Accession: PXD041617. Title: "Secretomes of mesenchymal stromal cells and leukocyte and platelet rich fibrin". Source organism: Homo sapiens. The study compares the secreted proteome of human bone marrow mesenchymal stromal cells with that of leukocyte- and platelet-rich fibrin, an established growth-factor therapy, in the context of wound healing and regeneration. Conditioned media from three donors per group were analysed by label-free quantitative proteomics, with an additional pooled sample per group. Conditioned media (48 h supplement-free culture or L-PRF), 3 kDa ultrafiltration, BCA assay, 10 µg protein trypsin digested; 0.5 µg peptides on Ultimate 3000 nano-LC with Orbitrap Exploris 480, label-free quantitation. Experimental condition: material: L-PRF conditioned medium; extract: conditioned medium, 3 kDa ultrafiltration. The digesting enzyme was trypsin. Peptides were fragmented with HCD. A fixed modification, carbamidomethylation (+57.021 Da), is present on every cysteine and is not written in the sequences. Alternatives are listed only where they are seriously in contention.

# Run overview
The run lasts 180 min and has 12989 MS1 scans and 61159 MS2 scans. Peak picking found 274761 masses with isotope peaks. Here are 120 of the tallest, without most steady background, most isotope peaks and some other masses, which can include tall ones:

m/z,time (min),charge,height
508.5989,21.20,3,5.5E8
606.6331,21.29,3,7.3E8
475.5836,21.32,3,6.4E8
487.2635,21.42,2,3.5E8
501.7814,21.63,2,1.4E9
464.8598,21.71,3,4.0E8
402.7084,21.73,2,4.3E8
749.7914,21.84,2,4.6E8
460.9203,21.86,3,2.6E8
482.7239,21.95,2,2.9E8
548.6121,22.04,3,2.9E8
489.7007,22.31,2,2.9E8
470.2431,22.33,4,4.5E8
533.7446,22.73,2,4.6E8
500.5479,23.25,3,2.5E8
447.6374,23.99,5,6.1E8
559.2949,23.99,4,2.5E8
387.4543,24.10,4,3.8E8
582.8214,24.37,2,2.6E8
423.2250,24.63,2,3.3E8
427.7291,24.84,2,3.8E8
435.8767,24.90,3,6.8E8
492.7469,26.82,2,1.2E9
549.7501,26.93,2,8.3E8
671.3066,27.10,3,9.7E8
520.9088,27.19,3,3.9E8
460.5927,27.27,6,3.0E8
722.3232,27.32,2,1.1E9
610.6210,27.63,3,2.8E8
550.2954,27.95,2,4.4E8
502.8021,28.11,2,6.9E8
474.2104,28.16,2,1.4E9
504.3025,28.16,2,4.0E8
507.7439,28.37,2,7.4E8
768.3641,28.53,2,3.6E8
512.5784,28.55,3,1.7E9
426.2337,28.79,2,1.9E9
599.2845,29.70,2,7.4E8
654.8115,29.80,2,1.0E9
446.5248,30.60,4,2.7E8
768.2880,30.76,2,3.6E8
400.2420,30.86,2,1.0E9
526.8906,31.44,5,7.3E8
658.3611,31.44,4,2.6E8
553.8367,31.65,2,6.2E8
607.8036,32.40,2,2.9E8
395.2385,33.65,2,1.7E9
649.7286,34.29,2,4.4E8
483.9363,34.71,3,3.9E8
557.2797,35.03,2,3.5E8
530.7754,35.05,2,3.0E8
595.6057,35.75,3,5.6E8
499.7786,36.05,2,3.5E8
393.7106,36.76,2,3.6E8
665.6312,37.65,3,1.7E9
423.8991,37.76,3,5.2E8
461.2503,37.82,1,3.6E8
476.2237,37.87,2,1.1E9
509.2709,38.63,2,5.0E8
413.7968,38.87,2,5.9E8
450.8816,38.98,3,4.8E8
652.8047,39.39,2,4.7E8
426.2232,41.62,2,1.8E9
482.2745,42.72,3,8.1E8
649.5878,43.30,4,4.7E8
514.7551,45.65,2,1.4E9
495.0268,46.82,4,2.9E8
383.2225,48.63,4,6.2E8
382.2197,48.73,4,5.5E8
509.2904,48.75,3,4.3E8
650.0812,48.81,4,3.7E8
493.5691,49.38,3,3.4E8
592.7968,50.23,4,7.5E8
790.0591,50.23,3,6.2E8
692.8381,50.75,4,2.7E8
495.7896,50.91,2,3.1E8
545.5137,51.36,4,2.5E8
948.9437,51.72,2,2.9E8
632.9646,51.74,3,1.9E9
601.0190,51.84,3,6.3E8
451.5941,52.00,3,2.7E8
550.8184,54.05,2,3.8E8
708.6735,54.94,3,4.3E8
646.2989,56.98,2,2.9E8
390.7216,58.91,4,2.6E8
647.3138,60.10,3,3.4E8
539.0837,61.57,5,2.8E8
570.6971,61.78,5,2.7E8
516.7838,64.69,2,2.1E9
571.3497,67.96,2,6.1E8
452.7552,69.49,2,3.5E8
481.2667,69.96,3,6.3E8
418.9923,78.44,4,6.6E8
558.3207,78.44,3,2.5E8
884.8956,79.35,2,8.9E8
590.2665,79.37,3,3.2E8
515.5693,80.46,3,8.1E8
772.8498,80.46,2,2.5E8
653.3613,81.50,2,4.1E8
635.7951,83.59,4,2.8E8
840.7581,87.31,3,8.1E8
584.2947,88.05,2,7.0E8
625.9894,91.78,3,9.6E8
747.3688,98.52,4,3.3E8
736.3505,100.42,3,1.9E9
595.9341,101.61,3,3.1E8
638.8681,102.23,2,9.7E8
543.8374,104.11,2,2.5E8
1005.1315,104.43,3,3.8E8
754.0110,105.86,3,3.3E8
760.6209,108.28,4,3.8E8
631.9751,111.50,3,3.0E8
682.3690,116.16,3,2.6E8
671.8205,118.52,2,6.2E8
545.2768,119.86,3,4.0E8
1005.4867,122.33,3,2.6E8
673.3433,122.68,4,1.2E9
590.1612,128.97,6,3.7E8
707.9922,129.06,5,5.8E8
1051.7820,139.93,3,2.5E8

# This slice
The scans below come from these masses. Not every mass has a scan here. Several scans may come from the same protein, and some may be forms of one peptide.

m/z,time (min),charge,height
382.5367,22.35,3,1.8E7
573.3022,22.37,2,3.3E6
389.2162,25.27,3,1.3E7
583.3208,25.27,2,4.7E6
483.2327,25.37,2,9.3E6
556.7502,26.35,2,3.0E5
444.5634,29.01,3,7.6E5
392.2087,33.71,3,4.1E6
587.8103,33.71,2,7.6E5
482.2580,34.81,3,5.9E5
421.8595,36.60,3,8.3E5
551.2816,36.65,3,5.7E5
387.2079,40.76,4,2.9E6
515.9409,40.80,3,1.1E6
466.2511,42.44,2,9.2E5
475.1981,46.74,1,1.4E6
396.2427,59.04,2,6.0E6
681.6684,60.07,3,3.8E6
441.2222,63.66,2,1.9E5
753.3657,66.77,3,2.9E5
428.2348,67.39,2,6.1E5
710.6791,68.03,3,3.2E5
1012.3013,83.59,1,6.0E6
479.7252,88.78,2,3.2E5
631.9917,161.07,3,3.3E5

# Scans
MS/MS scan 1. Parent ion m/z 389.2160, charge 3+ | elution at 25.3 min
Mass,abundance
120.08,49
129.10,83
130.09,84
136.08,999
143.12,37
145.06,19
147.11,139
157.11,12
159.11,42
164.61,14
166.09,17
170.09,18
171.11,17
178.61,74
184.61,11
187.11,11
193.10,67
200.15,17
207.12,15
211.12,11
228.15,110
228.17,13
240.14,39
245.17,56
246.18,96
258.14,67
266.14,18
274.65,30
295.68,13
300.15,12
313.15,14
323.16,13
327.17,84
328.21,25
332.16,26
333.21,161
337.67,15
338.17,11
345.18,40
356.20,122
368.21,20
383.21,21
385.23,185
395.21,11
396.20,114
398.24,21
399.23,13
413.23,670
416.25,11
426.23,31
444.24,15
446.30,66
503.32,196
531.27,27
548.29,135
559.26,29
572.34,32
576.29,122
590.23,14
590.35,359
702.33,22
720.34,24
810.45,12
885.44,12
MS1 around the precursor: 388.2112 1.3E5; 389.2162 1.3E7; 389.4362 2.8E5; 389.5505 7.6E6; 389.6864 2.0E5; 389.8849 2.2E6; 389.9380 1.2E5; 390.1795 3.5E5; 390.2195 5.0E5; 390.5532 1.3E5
Peak identities: 147.11 (y1), 246.18 (y2), 333.21 (y3), 446.30 (y4), 503.32 (y5), 590.35 (y6), 295.68 (y6^2), 228.15 (b2), 356.20 (b3), 178.61 (b3^2), 413.23 (b4), 207.12 (b4^2), 576.29 (b5), 332.16 (b6^2), 720.34 (b7), 129.10 (y1-18), 130.09 (y1-17), 228.17 (y2-18), 572.34 (y6-18), 368.21 (y7-18^2), 211.12 (b2-17), 170.09 (b3-17^2), 395.21 (b4-18), 396.20 (b4-17), 559.26 (b5-17), 323.16 (b6-18^2), 702.33 (b7-18), 200.15 (a2), 328.21 (a3), 385.23 (a4), 548.29 (a5), 383.21 (precursor-18^3), 143.12 (internal GL-28), 145.06 (internal SG), 159.11 (internal SV-28), 171.11 (internal GL), 187.11 (internal SV), 240.14 (internal SGL-18), 258.14 (internal SGL), 345.18 (internal SGLS), 136.08 (imm(Y))
Proposed sequence: RAQGYSGLSVK (0.99)

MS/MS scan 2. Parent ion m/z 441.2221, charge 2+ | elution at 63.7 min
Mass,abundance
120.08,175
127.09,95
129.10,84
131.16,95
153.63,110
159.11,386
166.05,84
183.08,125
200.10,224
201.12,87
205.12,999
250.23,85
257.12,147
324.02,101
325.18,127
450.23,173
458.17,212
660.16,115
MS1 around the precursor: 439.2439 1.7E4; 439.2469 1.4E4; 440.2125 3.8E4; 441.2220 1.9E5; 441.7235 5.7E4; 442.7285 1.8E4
Peak identities: 205.12 (y2), 200.10 (b2), 257.12 (b3), 183.08 (b2-17), 201.12 (internal LS)
Proposed sequence: AQGYSGLSV (0.55)

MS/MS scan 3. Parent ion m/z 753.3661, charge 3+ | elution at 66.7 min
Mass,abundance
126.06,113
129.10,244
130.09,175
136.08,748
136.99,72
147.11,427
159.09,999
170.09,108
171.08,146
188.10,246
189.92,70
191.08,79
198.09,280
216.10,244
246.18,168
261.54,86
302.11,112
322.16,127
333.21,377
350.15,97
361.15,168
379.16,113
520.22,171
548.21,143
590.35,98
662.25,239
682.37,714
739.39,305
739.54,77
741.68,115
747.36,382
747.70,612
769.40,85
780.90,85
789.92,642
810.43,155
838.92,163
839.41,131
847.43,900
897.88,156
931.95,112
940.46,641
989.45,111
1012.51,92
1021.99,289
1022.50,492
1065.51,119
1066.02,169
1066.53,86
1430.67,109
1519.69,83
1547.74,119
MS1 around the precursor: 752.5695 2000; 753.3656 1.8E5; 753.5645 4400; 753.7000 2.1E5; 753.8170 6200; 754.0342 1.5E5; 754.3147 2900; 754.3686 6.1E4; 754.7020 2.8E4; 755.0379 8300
Compared with scan 1, this peptide measures about 1092.45 Da heavier. The peaks in common include scan 1's y1, y2, y3 and y6.
Peak identities: 147.11 (y1), 246.18 (y2), 333.21 (y3), 590.35 (y6), 810.43 (y8), 682.37 (y13^2), 739.39 (y14^2), 789.92 (y15^2), 847.43 (y16^2), 940.46 (y17^2), 1021.99 (y18^2), 1065.51 (y19^2), 216.10 (b2), 379.16 (b3), 129.10 (y1-18), 130.09 (y1-17), 780.90 (y15-18^2), 838.92 (y16-17^2), 931.95 (y17-17^2), 198.09 (b2-18), 361.15 (b3-18), 548.21 (b4-17), 662.25 (b5-18), 897.88 (b16-18^2), 188.10 (a2), 747.36 (precursor-18^3), 747.70 (precursor-17^3), 302.11 (internal WD), 322.16 (internal YW-28), 350.15 (internal YW), 136.08 (imm(Y)), 159.09 (imm(W)), 1022.50 (y18^2 M+1), 1066.02 (y19^2 M+1)
Proposed sequence: QSYWDTNPTRAQGYSGLSVK (0.99)

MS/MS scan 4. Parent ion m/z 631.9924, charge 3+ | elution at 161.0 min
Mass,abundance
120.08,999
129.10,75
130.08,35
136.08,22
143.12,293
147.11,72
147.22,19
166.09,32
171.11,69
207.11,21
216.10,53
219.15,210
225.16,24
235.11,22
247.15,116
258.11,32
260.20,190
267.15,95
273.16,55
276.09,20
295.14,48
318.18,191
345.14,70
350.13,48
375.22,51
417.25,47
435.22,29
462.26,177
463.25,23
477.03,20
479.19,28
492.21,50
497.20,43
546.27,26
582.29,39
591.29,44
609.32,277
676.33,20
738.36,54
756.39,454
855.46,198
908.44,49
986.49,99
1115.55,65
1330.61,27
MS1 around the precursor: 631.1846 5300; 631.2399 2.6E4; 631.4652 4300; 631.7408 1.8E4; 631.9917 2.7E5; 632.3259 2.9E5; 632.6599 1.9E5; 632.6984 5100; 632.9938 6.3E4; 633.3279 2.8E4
Peak identities: 147.11 (y1), 260.20 (y2), 375.22 (y3), 462.26 (y4), 609.32 (y5), 756.39 (y6), 855.46 (y7), 986.49 (y8), 1115.55 (y9), 171.11 (b2), 318.18 (b3), 417.25 (b4), 908.44 (b8), 129.10 (y1-18), 130.08 (y1-17), 143.12 (a2), 207.11 (internal FS-28), 216.10 (internal SQ), 219.15 (internal FV-28), 235.11 (internal FS), 247.15 (internal FV), 258.11 (internal QE), 267.15 (internal FF-28), 295.14 (internal FF), 345.14 (internal SQE), 350.13 (internal FSD), 492.21 (internal FSQE), 497.20 (internal FFSD), 120.08 (imm(F))
Proposed sequence: GLFVFSQEMVFFSDLK (0.90)

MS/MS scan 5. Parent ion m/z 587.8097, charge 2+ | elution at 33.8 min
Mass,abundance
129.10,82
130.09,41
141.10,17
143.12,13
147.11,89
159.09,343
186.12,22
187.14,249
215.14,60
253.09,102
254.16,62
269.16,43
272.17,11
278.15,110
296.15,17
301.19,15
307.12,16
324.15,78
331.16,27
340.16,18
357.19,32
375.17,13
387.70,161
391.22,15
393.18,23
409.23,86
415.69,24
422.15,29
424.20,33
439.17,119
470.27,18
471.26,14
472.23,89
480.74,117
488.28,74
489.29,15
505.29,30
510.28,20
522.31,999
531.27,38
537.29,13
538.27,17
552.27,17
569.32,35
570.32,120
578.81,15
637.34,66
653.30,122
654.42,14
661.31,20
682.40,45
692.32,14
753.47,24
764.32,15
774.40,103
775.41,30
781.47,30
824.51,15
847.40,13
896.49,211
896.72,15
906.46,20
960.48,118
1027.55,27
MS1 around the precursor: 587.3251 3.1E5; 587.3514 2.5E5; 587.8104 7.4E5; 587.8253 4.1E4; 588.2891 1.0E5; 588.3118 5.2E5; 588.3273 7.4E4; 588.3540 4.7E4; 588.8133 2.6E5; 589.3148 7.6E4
Peak identities: 269.16 (y2), 522.31 (y4), 637.34 (y5), 774.40 (y6), 387.70 (y6^2), 960.48 (y7), 480.74 (y7^2), 537.29 (y8^2), 215.14 (b2), 538.27 (b4), 653.30 (b5), 906.46 (b7), 505.29 (y4-17), 472.23 (y7-17^2), 187.14 (a2), 510.28 (a4), 253.09 (internal HD), 254.16 (internal PR), 296.15 (internal WH-28), 324.15 (internal WH), 391.22 (internal PRH), 439.17 (internal WHD), 159.09 (imm(W))
Proposed sequence: TLWHDPRHI (0.99)

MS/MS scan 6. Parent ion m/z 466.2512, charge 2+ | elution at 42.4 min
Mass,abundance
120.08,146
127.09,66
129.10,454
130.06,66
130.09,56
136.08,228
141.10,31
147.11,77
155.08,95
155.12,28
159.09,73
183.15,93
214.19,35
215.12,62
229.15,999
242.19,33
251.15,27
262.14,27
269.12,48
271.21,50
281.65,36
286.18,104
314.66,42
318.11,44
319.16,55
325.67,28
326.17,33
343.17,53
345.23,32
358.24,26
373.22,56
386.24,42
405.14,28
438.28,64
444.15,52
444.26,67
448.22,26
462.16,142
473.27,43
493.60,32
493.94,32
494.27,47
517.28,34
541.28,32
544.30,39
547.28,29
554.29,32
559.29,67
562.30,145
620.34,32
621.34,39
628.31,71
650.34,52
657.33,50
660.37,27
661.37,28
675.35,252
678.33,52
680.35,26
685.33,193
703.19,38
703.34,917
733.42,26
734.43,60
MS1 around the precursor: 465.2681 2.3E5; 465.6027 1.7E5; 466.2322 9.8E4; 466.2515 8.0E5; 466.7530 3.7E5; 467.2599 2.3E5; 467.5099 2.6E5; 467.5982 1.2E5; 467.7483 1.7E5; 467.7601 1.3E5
Peak identities: 229.15 (y2), 286.18 (y3), 242.19 (b2), 373.22 (b3), 444.26 (b4), 559.29 (b5), 703.34 (b7), 541.28 (b5-18), 628.31 (b6-18), 314.66 (b6-18^2), 685.33 (b7-18), 343.17 (b7-18^2), 214.19 (a2), 345.23 (a3), 675.35 (a7), 127.09 (internal GP-28), 155.08 (internal GP), 318.11 (internal MAD), 405.14 (internal MADS)
Proposed sequence: KIMADSGPI (0.99)

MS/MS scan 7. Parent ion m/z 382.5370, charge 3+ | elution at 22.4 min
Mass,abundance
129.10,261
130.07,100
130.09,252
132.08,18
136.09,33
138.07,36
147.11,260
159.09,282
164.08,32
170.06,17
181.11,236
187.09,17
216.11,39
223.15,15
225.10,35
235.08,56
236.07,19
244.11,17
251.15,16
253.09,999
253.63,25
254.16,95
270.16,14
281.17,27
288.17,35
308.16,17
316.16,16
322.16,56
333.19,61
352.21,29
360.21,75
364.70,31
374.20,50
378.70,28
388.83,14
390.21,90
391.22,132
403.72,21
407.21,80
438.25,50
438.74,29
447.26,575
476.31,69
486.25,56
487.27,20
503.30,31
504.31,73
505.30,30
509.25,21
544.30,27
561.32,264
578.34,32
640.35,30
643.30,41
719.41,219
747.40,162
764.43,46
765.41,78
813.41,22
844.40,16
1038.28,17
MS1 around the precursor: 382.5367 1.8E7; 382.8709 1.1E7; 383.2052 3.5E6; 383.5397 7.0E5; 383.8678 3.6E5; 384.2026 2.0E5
Peak identities: 147.11 (y1), 333.19 (y2), 390.21 (y3), 503.30 (y4), 640.35 (y5), 447.26 (y7^2), 253.09 (b2), 253.63 (b4^2), 643.30 (b5), 322.16 (b5^2), 378.70 (b6^2), 813.41 (b7), 407.21 (b7^2), 129.10 (y1-18), 130.09 (y1-17), 316.16 (y2-17), 438.74 (y7-17^2), 235.08 (b2-18), 225.10 (a2), 216.11 (internal GW-28), 223.15 (internal HI-28), 244.11 (internal GW), 251.15 (internal HI), 254.16 (internal PR), 391.22 (internal PRH), 504.31 (internal PRHI), 561.32 (internal PRHIG), 747.40 (internal PRHIGW), 159.09 (imm(W))
Proposed sequence: HDPRHIGWK (0.99)

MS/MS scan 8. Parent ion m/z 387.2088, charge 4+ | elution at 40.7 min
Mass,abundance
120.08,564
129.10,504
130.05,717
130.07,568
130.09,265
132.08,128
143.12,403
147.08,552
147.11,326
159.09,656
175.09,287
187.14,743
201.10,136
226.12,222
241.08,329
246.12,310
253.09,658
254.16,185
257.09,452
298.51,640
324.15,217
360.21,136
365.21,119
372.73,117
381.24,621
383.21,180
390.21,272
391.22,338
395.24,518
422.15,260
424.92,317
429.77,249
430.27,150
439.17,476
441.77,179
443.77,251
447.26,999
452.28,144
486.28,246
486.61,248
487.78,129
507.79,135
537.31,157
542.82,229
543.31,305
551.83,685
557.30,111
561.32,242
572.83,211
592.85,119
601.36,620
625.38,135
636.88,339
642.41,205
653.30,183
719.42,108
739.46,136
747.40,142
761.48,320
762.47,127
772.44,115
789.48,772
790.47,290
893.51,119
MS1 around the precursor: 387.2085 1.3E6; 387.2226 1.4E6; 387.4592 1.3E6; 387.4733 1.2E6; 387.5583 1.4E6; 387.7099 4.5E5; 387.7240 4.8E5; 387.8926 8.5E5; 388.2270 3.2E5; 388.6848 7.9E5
Compared with scan 7, the neutral mass is about 400.22 Da heavier. Recurring here: that scan's y1, y3 and y7^2. Shifted by that mass: that scan's b2 to 653.30 (b5 here).
Peak identities: 147.11 (y1), 390.21 (y3), 893.51 (y7), 447.26 (y7^2), 298.51 (y7^3), 653.30 (b5), 129.10 (y1-18), 130.09 (y1-17), 383.21 (b3-18), 187.14 (a2), 391.22 (internal PRH), 439.17 (internal WHD), 561.32 (internal PRHIG), 747.40 (internal PRHIGW), 159.09 (imm(W))
Proposed sequence: TLWHDPRHIGWK (0.90)

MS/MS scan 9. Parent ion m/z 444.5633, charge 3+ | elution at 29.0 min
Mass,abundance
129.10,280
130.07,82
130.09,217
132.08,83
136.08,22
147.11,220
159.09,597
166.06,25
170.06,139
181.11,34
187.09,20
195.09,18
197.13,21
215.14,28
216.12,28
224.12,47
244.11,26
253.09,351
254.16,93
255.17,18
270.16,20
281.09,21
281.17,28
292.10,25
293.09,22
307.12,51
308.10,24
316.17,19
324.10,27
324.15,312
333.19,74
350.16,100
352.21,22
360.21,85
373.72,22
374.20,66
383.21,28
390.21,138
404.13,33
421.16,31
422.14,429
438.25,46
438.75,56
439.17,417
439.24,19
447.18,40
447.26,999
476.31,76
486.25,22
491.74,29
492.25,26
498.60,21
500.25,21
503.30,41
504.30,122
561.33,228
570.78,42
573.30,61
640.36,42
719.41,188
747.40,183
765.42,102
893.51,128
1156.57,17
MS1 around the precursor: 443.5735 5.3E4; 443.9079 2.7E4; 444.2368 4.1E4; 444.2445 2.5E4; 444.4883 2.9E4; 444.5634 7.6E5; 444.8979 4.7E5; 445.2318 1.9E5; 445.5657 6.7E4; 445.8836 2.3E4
Compared with scan 7, this peptide measures about 186.08 Da heavier. The peaks in common include that scan's y1, y2, y3, y4, y5 and y7^2. Moved by the same mass, divided by the ion's charge: that scan's b2 to 439.17 (b3 here), b7^2 to 500.25 (b8^2 here).
Peak identities: 147.11 (y1), 333.19 (y2), 390.21 (y3), 503.30 (y4), 640.36 (y5), 893.51 (y7), 447.26 (y7^2), 573.30 (y9^2), 324.15 (b2), 439.17 (b3), 500.25 (b8^2), 129.10 (y1-18), 130.09 (y1-17), 316.17 (y2-17), 438.75 (y7-17^2), 421.16 (b3-18), 491.74 (b8-17^2), 244.11 (internal GW), 253.09 (internal HD), 254.16 (internal PR), 504.30 (internal PRHI), 561.33 (internal PRHIG), 747.40 (internal PRHIGW), 159.09 (imm(W))
Proposed sequence: WHDPRHIGWK (0.99)

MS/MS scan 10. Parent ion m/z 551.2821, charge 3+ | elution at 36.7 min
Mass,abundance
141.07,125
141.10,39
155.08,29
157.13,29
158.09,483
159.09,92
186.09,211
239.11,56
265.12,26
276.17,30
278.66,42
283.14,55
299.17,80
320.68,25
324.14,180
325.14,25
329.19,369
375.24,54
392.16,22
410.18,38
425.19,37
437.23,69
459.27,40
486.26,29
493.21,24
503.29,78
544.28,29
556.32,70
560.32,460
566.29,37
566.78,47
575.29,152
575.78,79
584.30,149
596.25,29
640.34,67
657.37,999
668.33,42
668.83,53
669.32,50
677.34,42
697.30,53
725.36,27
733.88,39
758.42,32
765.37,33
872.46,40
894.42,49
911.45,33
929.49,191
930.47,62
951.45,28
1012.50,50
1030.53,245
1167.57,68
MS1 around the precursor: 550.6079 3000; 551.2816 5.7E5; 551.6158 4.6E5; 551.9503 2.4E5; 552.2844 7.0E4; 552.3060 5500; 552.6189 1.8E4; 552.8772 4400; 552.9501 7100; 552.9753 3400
Peak identities: 276.17 (y2), 375.24 (y3), 503.29 (y4), 560.32 (y5), 657.37 (y6), 329.19 (y6^2), 758.42 (y7), 872.46 (y8), 929.49 (y9), 1030.53 (y10), 584.30 (y11^2), 677.34 (y12^2), 733.88 (y13^2), 186.09 (b2), 299.17 (b3), 894.42 (b8), 486.26 (y4-17), 640.34 (y6-17), 320.68 (y6-17^2), 1012.50 (y10-18), 575.29 (y11-18^2), 575.78 (y11-17^2), 668.33 (y12-18^2), 668.83 (y12-17^2), 725.36 (y13-17^2), 158.09 (a2), 155.08 (internal PG), 239.11 (internal HT), 283.14 (internal PGQ), 324.14 (internal WH), 410.18 (internal HTGN), 425.19 (internal WHT), 437.23 (internal LWH), 159.09 (imm(W))
Proposed sequence: NALWHTGNTPGQVRT (0.99)

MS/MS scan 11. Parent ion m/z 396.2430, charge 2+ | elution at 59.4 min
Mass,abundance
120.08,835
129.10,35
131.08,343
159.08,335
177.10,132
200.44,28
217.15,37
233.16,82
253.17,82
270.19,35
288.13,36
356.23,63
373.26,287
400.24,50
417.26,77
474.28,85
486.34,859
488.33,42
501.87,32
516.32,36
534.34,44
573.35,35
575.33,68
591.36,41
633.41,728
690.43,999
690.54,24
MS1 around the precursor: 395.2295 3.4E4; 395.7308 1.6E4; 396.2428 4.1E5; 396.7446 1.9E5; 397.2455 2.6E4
Peak identities: 217.15 (y2), 373.26 (y3), 486.34 (y4), 633.41 (y5), 690.43 (y6), 159.08 (b2), 575.33 (b5), 356.23 (y3-17), 288.13 (b3-18), 131.08 (a2), 270.19 (internal IR), 417.26 (internal FIR), 474.28 (internal GFIR), 120.08 (imm(F))
Proposed sequence: TGFIRVV (0.99)

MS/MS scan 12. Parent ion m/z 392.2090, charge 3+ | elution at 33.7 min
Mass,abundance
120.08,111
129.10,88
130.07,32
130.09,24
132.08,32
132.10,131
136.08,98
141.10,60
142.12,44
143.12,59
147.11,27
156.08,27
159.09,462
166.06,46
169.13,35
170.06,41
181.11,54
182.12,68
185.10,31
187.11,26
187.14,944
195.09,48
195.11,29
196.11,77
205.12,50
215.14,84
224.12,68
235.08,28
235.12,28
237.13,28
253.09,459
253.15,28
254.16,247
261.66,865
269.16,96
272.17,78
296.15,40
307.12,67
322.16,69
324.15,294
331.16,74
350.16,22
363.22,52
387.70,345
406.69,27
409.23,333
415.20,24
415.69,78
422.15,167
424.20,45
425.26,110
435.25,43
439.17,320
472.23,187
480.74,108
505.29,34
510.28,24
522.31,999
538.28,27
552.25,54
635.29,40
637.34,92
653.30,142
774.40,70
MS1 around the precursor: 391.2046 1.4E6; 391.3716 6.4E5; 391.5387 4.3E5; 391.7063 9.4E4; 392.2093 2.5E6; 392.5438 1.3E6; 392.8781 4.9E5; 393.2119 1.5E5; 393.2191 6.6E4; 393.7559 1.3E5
Same neutral mass as scan 5, at another charge and at about the same time. Shared peaks include that scan's b4, b5, y2, y4, y5, y6, y6^2 and y7^2.
Peak identities: 132.10 (y1), 269.16 (y2), 425.26 (y3), 522.31 (y4), 261.66 (y4^2), 637.34 (y5), 774.40 (y6), 387.70 (y6^2), 480.74 (y7^2), 215.14 (b2), 538.28 (b4), 653.30 (b5), 505.29 (y4-17), 253.15 (y4-17^2), 472.23 (y7-17^2), 635.29 (b5-18), 187.14 (a2), 510.28 (a4), 253.09 (internal HD), 254.16 (internal PR), 296.15 (internal WH-28), 324.15 (internal WH), 439.17 (internal WHD), 159.09 (imm(W))
Proposed sequence: TLWHDPRHI (0.99)

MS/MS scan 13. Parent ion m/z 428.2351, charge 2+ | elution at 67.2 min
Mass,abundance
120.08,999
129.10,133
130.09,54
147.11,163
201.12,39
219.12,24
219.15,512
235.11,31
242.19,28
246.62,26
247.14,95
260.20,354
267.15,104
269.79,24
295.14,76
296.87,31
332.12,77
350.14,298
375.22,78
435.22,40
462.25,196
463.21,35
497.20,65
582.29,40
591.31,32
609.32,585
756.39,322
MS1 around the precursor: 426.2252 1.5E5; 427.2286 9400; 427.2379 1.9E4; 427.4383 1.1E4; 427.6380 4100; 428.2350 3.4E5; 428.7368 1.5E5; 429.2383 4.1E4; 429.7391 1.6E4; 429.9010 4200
Compared with scan 4, the neutral mass is about 1038.50 Da lighter. Recurring here: scan 4's y1, y2, y3, y4, y5 and y6.
Peak identities: 147.11 (y1), 260.20 (y2), 375.22 (y3), 462.25 (y4), 609.32 (y5), 756.39 (y6), 247.14 (b2), 129.10 (y1-18), 130.09 (y1-17), 242.19 (y2-18), 591.31 (y5-18), 219.15 (a2), 235.11 (internal FS), 267.15 (internal FF-28), 295.14 (internal FF), 332.12 (internal FSD-18), 350.14 (internal FSD), 497.20 (internal FFSD), 120.08 (imm(F))
Proposed sequence: VFFSDLK (0.99)

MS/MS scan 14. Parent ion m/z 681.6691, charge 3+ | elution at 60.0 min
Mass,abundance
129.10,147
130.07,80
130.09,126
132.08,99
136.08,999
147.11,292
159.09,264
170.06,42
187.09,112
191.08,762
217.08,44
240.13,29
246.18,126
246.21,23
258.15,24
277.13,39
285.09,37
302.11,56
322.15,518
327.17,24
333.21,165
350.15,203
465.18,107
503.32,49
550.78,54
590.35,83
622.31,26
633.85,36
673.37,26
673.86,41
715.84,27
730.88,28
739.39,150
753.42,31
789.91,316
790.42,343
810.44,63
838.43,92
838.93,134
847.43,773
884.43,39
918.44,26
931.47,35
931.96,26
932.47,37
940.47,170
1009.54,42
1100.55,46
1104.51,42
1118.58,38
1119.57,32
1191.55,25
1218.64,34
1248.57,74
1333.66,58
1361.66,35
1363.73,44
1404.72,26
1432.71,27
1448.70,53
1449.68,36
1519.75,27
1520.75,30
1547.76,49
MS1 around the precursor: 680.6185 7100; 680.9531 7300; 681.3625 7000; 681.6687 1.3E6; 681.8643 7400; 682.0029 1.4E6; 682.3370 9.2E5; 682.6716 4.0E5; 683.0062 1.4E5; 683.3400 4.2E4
Relative to scan 3, this peptide measures about 215.09 Da lighter. Recurring here: that scan's y2, y3, y6, y8, y14^2, y15^2, y16^2 and y17^2.
Peak identities: 147.11 (y1), 246.18 (y2), 333.21 (y3), 503.32 (y5), 590.35 (y6), 753.42 (y7), 810.44 (y8), 633.85 (y12^2), 1363.73 (y13), 739.39 (y14^2), 789.91 (y15^2), 847.43 (y16^2), 940.47 (y17^2), 350.15 (b2), 465.18 (b3), 129.10 (y1-18), 130.09 (y1-17), 673.86 (y13-17^2), 730.88 (y14-17^2), 838.43 (y16-18^2), 931.47 (y17-18^2), 931.96 (y17-17^2), 322.15 (a2), 217.08 (internal DT), 240.13 (internal SGL-18), 258.15 (internal SGL), 302.11 (internal WD), 136.08 (imm(Y)), 159.09 (imm(W)), 790.42 (y15^2 M+1), 838.93 (y16-18^2 M+1)
Proposed sequence: YWDTNPTRAQGYSGLSVK (0.99)

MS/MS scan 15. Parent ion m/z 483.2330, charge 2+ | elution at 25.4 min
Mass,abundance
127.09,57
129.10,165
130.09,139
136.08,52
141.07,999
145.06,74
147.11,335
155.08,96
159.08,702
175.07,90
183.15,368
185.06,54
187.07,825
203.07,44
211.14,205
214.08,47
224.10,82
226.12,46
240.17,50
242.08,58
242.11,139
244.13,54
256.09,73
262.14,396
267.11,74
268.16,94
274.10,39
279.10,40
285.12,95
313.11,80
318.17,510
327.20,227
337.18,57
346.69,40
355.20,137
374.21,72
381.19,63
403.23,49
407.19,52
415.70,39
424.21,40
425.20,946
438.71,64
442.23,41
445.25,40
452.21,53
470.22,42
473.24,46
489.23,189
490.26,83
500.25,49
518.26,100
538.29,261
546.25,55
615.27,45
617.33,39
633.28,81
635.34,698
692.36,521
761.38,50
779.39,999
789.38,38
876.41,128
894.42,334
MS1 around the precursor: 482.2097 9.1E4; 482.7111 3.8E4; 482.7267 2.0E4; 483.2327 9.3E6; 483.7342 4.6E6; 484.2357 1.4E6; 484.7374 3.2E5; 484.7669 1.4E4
Peak identities: 147.11 (y1), 262.14 (y2), 425.20 (y3), 538.29 (y4), 635.34 (y5), 318.17 (y5^2), 692.36 (y6), 346.69 (y6^2), 779.39 (y7), 894.42 (y8), 187.07 (b2), 274.10 (b3), 129.10 (y1-18), 130.09 (y1-17), 244.13 (y2-18), 407.19 (y3-18), 617.33 (y5-18), 761.38 (y7-18), 381.19 (y7-18^2), 876.41 (y8-18), 438.71 (y8-18^2), 256.09 (b3-18), 313.11 (b4-18), 159.08 (a2), 127.09 (internal GP-28), 145.06 (internal SG), 155.08 (internal GP), 175.07 (internal DS-28), 183.15 (internal PI-28), 185.06 (internal DS-18), 203.07 (internal DS), 211.14 (internal PI), 224.10 (internal SGP-18), 242.11 (internal SGP), 268.16 (internal GPI), 279.10 (internal YD), 355.20 (internal SGPI), 374.21 (internal PIY), 489.23 (internal PIYD), 136.08 (imm(Y))
Proposed sequence: ADSGPIYDK (0.99)

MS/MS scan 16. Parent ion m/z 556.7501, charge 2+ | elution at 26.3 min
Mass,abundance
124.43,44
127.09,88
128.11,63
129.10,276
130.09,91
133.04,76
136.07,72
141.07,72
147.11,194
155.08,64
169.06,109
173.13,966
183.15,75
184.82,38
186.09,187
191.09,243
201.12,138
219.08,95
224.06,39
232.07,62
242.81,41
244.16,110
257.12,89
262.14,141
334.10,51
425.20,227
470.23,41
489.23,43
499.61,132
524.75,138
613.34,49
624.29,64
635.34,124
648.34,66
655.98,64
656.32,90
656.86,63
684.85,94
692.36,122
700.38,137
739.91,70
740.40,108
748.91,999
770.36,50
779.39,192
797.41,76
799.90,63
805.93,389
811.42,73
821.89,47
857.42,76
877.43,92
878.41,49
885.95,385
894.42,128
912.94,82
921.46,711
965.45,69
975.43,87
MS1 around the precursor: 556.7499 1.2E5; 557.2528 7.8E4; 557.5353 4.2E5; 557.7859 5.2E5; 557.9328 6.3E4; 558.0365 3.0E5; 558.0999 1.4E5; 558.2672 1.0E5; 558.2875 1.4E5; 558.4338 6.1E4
Against scan 15, this peptide measures about 147.03 Da heavier. Shared peaks include scan 15's y1, y2, y3, y5, y6, y7 and y8. Shifted by that mass: that scan's b2 to 334.10 (b3 here).
Peak identities: 147.11 (y1), 262.14 (y2), 425.20 (y3), 635.34 (y5), 692.36 (y6), 779.39 (y7), 894.42 (y8), 965.45 (y9), 219.08 (b2), 334.10 (b3), 129.10 (y1-18), 130.09 (y1-17), 155.08 (b2-64), 624.29 (b7-64), 191.09 (a2), 524.75 (precursor-64^2), 489.23 (internal PIYD), 136.07 (imm(Y))
Proposed sequence: M[+15.9949]ADSGPIYDK (0.99)

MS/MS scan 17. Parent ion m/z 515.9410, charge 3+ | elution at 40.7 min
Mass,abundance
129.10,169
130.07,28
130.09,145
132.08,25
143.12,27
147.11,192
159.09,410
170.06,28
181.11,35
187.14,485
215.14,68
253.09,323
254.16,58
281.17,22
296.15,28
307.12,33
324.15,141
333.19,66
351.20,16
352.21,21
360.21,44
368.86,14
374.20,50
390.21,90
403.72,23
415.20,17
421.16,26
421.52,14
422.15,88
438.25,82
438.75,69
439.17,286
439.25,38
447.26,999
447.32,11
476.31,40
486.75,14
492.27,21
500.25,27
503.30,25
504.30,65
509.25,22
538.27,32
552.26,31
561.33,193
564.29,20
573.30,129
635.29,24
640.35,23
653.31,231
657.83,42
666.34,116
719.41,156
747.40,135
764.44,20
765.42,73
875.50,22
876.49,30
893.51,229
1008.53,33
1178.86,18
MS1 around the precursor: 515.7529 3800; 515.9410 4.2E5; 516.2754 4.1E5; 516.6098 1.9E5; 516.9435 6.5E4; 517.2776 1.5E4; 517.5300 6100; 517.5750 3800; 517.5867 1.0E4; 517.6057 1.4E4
Same neutral mass as scan 8, in a different charge state and at about the same time. Shared peaks include that scan's b5, y1, y3, y7 and y7^2.
Peak identities: 147.11 (y1), 333.19 (y2), 390.21 (y3), 503.30 (y4), 640.35 (y5), 893.51 (y7), 447.26 (y7^2), 1008.53 (y8), 573.30 (y9^2), 666.34 (y10^2), 215.14 (b2), 538.27 (b4), 653.31 (b5), 129.10 (y1-18), 130.09 (y1-17), 876.49 (y7-17), 438.75 (y7-17^2), 564.29 (y9-18^2), 657.83 (y10-17^2), 635.29 (b5-18), 187.14 (a2), 253.09 (internal HD), 254.16 (internal PR), 296.15 (internal WH-28), 324.15 (internal WH), 439.17 (internal WHD), 504.30 (internal PRHI), 552.26 (internal LWHD), 561.33 (internal PRHIG), 747.40 (internal PRHIGW), 159.09 (imm(W))
Proposed sequence: TLWHDPRHIGWK (0.99)

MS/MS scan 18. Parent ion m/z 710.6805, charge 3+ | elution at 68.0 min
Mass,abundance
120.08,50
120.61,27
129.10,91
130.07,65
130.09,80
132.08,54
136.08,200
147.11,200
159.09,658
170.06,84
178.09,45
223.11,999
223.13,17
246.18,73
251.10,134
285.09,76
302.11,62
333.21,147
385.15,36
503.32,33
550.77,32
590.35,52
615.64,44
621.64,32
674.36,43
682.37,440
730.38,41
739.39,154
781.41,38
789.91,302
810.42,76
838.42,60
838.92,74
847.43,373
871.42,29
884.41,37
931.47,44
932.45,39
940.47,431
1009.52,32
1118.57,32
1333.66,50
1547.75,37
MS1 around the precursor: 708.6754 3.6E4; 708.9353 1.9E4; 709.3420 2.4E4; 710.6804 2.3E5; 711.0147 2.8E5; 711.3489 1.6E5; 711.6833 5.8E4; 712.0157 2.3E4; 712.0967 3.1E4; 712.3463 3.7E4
Relative to scan 14, this peptide measures about 87.03 Da heavier. Shared peaks include that scan's y3, y5, y6, y8, y14^2, y15^2, y16^2 and y17^2.
Peak identities: 147.11 (y1), 246.18 (y2), 333.21 (y3), 503.32 (y5), 590.35 (y6), 810.42 (y8), 1009.52 (y10), 682.37 (y13^2), 739.39 (y14^2), 789.91 (y15^2), 847.43 (y16^2), 940.47 (y17^2), 251.10 (b2), 129.10 (y1-18), 130.09 (y1-17), 838.42 (y16-18^2), 838.92 (y16-17^2), 931.47 (y17-18^2), 223.11 (a2), 302.11 (internal WD), 136.08 (imm(Y)), 159.09 (imm(W))
Proposed sequence: SYWDTNPTRAQGYSGLSVK (0.99)

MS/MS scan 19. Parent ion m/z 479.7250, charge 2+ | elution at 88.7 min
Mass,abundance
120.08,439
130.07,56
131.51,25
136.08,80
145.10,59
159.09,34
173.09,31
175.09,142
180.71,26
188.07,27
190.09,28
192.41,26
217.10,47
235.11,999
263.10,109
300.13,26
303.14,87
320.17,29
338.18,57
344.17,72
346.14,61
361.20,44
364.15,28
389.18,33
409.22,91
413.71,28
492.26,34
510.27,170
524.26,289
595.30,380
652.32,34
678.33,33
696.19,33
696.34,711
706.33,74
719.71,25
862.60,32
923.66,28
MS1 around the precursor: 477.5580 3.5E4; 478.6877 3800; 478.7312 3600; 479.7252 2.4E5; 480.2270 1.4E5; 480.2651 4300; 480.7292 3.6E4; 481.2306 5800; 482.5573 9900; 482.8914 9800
Peak identities: 361.20 (y2), 524.26 (y3), 595.30 (y4), 696.34 (y5), 263.10 (b2), 364.15 (b3), 344.17 (y2-17), 678.33 (y5-18), 346.14 (b3-18), 235.11 (a2), 145.10 (internal TA-28), 173.09 (internal TA), 320.17 (internal YR), 492.26 (internal TAYR), 120.08 (imm(F)), 136.08 (imm(Y)), 159.09 (imm(W))
Proposed sequence: DFTAYRW (0.95)

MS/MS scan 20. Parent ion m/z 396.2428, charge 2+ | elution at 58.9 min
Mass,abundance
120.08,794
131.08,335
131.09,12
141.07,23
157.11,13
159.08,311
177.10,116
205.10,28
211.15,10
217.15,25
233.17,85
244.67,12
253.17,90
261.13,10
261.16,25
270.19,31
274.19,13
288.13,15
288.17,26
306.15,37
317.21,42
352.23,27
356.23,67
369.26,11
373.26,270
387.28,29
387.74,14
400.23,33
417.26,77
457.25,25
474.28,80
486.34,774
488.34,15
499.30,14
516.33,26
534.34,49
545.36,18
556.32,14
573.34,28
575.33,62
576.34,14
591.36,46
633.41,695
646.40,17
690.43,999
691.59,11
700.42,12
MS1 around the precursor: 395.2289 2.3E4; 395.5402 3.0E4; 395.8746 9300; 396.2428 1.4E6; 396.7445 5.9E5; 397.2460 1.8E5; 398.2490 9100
The same precursor as scan 11. Recurring here: that scan's b2, b5, y2, y3, y4, y5 and y6.
Peak identities: 217.15 (y2), 373.26 (y3), 486.34 (y4), 633.41 (y5), 317.21 (y5^2), 690.43 (y6), 159.08 (b2), 306.15 (b3), 575.33 (b5), 288.17 (b5^2), 356.23 (y3-17), 141.07 (b2-18), 288.13 (b3-18), 131.08 (a2), 177.10 (internal GF-28), 205.10 (internal GF), 233.17 (internal FI-28), 261.16 (internal FI), 270.19 (internal IR), 417.26 (internal FIR), 474.28 (internal GFIR), 516.33 (internal FIRV), 120.08 (imm(F))
Proposed sequence: TGFIRVV (0.98)

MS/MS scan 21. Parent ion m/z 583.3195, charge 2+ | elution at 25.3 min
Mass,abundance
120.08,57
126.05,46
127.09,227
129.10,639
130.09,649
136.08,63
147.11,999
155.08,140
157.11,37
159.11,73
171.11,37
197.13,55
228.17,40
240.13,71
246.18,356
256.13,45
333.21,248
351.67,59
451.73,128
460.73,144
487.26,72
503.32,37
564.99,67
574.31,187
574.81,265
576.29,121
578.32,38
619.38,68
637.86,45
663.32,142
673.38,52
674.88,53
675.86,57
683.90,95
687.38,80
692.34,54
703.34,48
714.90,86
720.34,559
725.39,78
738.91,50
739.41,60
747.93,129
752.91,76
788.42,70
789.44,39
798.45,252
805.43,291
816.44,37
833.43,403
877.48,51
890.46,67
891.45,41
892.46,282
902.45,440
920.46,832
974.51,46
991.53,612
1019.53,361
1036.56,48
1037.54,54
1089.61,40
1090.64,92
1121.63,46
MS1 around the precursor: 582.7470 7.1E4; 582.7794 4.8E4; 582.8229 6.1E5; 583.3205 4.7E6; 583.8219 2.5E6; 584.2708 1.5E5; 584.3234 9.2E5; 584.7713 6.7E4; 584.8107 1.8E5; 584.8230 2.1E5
Same neutral mass as scan 1, at another charge and at about the same time. Shared peaks include scan 1's b5, b7, y1, y2, y3 and y5.
Peak identities: 147.11 (y1), 246.18 (y2), 333.21 (y3), 503.32 (y5), 576.29 (b5), 663.32 (b6), 720.34 (b7), 833.43 (b8), 920.46 (b9), 460.73 (b9^2), 1019.53 (b10), 129.10 (y1-18), 130.09 (y1-17), 228.17 (y2-18), 351.67 (b7-18^2), 902.45 (b9-18), 451.73 (b9-18^2), 805.43 (a8), 892.46 (a9), 991.53 (a10), 574.31 (precursor-18^2), 574.81 (precursor-17^2), 171.11 (internal GL), 136.08 (imm(Y))
Proposed sequence: RAQGYSGLSVK (0.99)

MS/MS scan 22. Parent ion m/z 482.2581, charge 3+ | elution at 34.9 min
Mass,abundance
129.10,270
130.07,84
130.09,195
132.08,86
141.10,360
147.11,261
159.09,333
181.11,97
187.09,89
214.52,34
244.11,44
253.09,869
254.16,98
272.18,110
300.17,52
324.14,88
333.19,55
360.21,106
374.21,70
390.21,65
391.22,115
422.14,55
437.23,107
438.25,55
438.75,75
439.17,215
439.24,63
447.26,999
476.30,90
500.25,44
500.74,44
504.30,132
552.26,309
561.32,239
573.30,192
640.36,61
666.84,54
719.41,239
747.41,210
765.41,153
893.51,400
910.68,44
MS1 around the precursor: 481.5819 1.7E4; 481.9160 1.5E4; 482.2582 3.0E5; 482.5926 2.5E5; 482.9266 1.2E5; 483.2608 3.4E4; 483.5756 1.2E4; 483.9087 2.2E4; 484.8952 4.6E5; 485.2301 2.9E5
Against scan 17, this peptide measures about 101.05 Da lighter. Shared peaks include scan 17's y1, y2, y3, y5, y7, y7^2 and y9^2. Moved by the same mass: that scan's b4 to 437.23 (b3 here), b5 to 552.26 (b4 here).
Peak identities: 147.11 (y1), 333.19 (y2), 390.21 (y3), 640.36 (y5), 893.51 (y7), 447.26 (y7^2), 573.30 (y9^2), 300.17 (b2), 437.23 (b3), 552.26 (b4), 129.10 (y1-18), 130.09 (y1-17), 438.75 (y7-17^2), 272.18 (a2), 244.11 (internal GW), 253.09 (internal HD), 254.16 (internal PR), 324.14 (internal WH), 391.22 (internal PRH), 439.17 (internal WHD), 504.30 (internal PRHI), 561.32 (internal PRHIG), 747.41 (internal PRHIGW), 159.09 (imm(W))
Proposed sequence: LWHDPRHIGWK (0.99)

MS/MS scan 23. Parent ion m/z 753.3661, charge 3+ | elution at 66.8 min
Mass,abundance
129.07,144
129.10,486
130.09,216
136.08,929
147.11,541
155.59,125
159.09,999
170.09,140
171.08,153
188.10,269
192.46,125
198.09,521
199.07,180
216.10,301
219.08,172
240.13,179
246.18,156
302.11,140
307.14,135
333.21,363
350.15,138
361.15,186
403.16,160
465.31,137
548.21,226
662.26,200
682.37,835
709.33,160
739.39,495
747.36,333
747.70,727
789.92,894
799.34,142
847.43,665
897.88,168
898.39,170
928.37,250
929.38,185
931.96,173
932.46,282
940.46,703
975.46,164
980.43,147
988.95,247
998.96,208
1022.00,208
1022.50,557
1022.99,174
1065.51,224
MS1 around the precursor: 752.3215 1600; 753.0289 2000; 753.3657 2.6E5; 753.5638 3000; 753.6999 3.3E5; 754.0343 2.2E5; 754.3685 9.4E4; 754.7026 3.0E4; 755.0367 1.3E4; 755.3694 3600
Same precursor as scan 3 and at about the same time. Recurring here: scan 3's y3, y13^2, y14^2, y15^2, y16^2, y17^2, y18^2 and y19^2.
Peak identities: 147.11 (y1), 246.18 (y2), 333.21 (y3), 682.37 (y13^2), 739.39 (y14^2), 789.92 (y15^2), 847.43 (y16^2), 940.46 (y17^2), 1022.00 (y18^2), 1065.51 (y19^2), 216.10 (b2), 129.10 (y1-18), 130.09 (y1-17), 931.96 (y17-17^2), 198.09 (b2-18), 199.07 (b2-17), 361.15 (b3-18), 548.21 (b4-17), 662.26 (b5-18), 897.88 (b16-18^2), 898.39 (b16-17^2), 188.10 (a2), 747.36 (precursor-18^3), 747.70 (precursor-17^3), 302.11 (internal WD), 350.15 (internal YW), 403.16 (internal WDT), 136.08 (imm(Y)), 159.09 (imm(W)), 932.46 (y17-17^2 M+1)
Proposed sequence: QSYWDTNPTRAQGYSGLSVK (0.99)

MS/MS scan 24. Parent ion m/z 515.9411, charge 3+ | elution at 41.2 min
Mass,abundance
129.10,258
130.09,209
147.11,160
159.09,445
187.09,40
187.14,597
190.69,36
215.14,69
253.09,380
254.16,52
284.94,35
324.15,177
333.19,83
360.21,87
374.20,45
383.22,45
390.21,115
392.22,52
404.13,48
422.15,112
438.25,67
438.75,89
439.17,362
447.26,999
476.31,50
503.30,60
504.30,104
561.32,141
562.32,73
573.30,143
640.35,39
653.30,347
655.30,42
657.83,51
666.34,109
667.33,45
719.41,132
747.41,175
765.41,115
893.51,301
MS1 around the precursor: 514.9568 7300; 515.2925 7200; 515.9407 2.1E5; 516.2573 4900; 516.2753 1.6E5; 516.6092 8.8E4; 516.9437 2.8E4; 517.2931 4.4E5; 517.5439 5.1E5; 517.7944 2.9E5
The same precursor as scan 17. Recurring here: that scan's y2, y3, y4, y5, y7, y7^2, y9^2 and y10^2.
Peak identities: 147.11 (y1), 333.19 (y2), 390.21 (y3), 503.30 (y4), 640.35 (y5), 893.51 (y7), 447.26 (y7^2), 573.30 (y9^2), 666.34 (y10^2), 215.14 (b2), 653.30 (b5), 129.10 (y1-18), 130.09 (y1-17), 438.75 (y7-17^2), 657.83 (y10-17^2), 187.14 (a2), 253.09 (internal HD), 254.16 (internal PR), 324.15 (internal WH), 439.17 (internal WHD), 504.30 (internal PRHI), 561.32 (internal PRHIG), 747.41 (internal PRHIGW), 159.09 (imm(W))
Proposed sequence: TLWHDPRHIGWK (0.99)

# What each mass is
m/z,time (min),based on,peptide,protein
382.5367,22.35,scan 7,HDPRHIGWK,THBS1
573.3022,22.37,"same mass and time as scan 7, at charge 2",HDPRHIGWK,THBS1
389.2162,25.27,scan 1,RAQGYSGLSVK,THBS1
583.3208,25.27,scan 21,RAQGYSGLSVK,THBS1
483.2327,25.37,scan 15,ADSGPIYDK,THBS1
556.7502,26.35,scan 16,M[+15.9949]ADSGPIYDK,THBS1
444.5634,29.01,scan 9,WHDPRHIGWK,THBS1
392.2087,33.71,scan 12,TLWHDPRHI,THBS1
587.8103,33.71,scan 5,TLWHDPRHI,THBS1
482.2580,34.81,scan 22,LWHDPRHIGWK,THBS1
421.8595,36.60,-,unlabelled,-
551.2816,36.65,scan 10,NALWHTGNTPGQVRT,THBS1 (or a close relative)
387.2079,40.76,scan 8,TLWHDPRHIGWK,THBS1
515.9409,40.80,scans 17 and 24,TLWHDPRHIGWK,THBS1
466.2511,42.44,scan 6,KIMADSGPI,THBS1
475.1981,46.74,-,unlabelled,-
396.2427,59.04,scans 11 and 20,TGFIRVV,THBS1
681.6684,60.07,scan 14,YWDTNPTRAQGYSGLSVK,THBS1
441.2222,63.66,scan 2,AQGYSGLSV (uncertain),"THBS1, if the peptide is right"
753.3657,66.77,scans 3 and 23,QSYWDTNPTRAQGYSGLSVK,THBS1
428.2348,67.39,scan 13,VFFSDLK,THBS1
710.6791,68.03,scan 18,SYWDTNPTRAQGYSGLSVK,THBS1
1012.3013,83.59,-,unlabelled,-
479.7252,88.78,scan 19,DFTAYRW,THBS1
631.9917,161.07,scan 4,GLFVFSQEMVFFSDLK,THBS1

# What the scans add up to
- Scans 1, 3, 4, 5, 6, 7, 8, 9, 10, 11, 12, 13, 14, 15, 16, 17, 18, 19, 20, 21, 22, 23 and 24: 17 peptides of Thrombospondin-1 (THBS1, P07996). These scans cover residues 1045-1064, 1078-1110, 1118-1124, 1130-1141 and 1149-1164 of its 1170 residues. 1 of the peptides could also come from a close relative. Scan 2 may belong here too.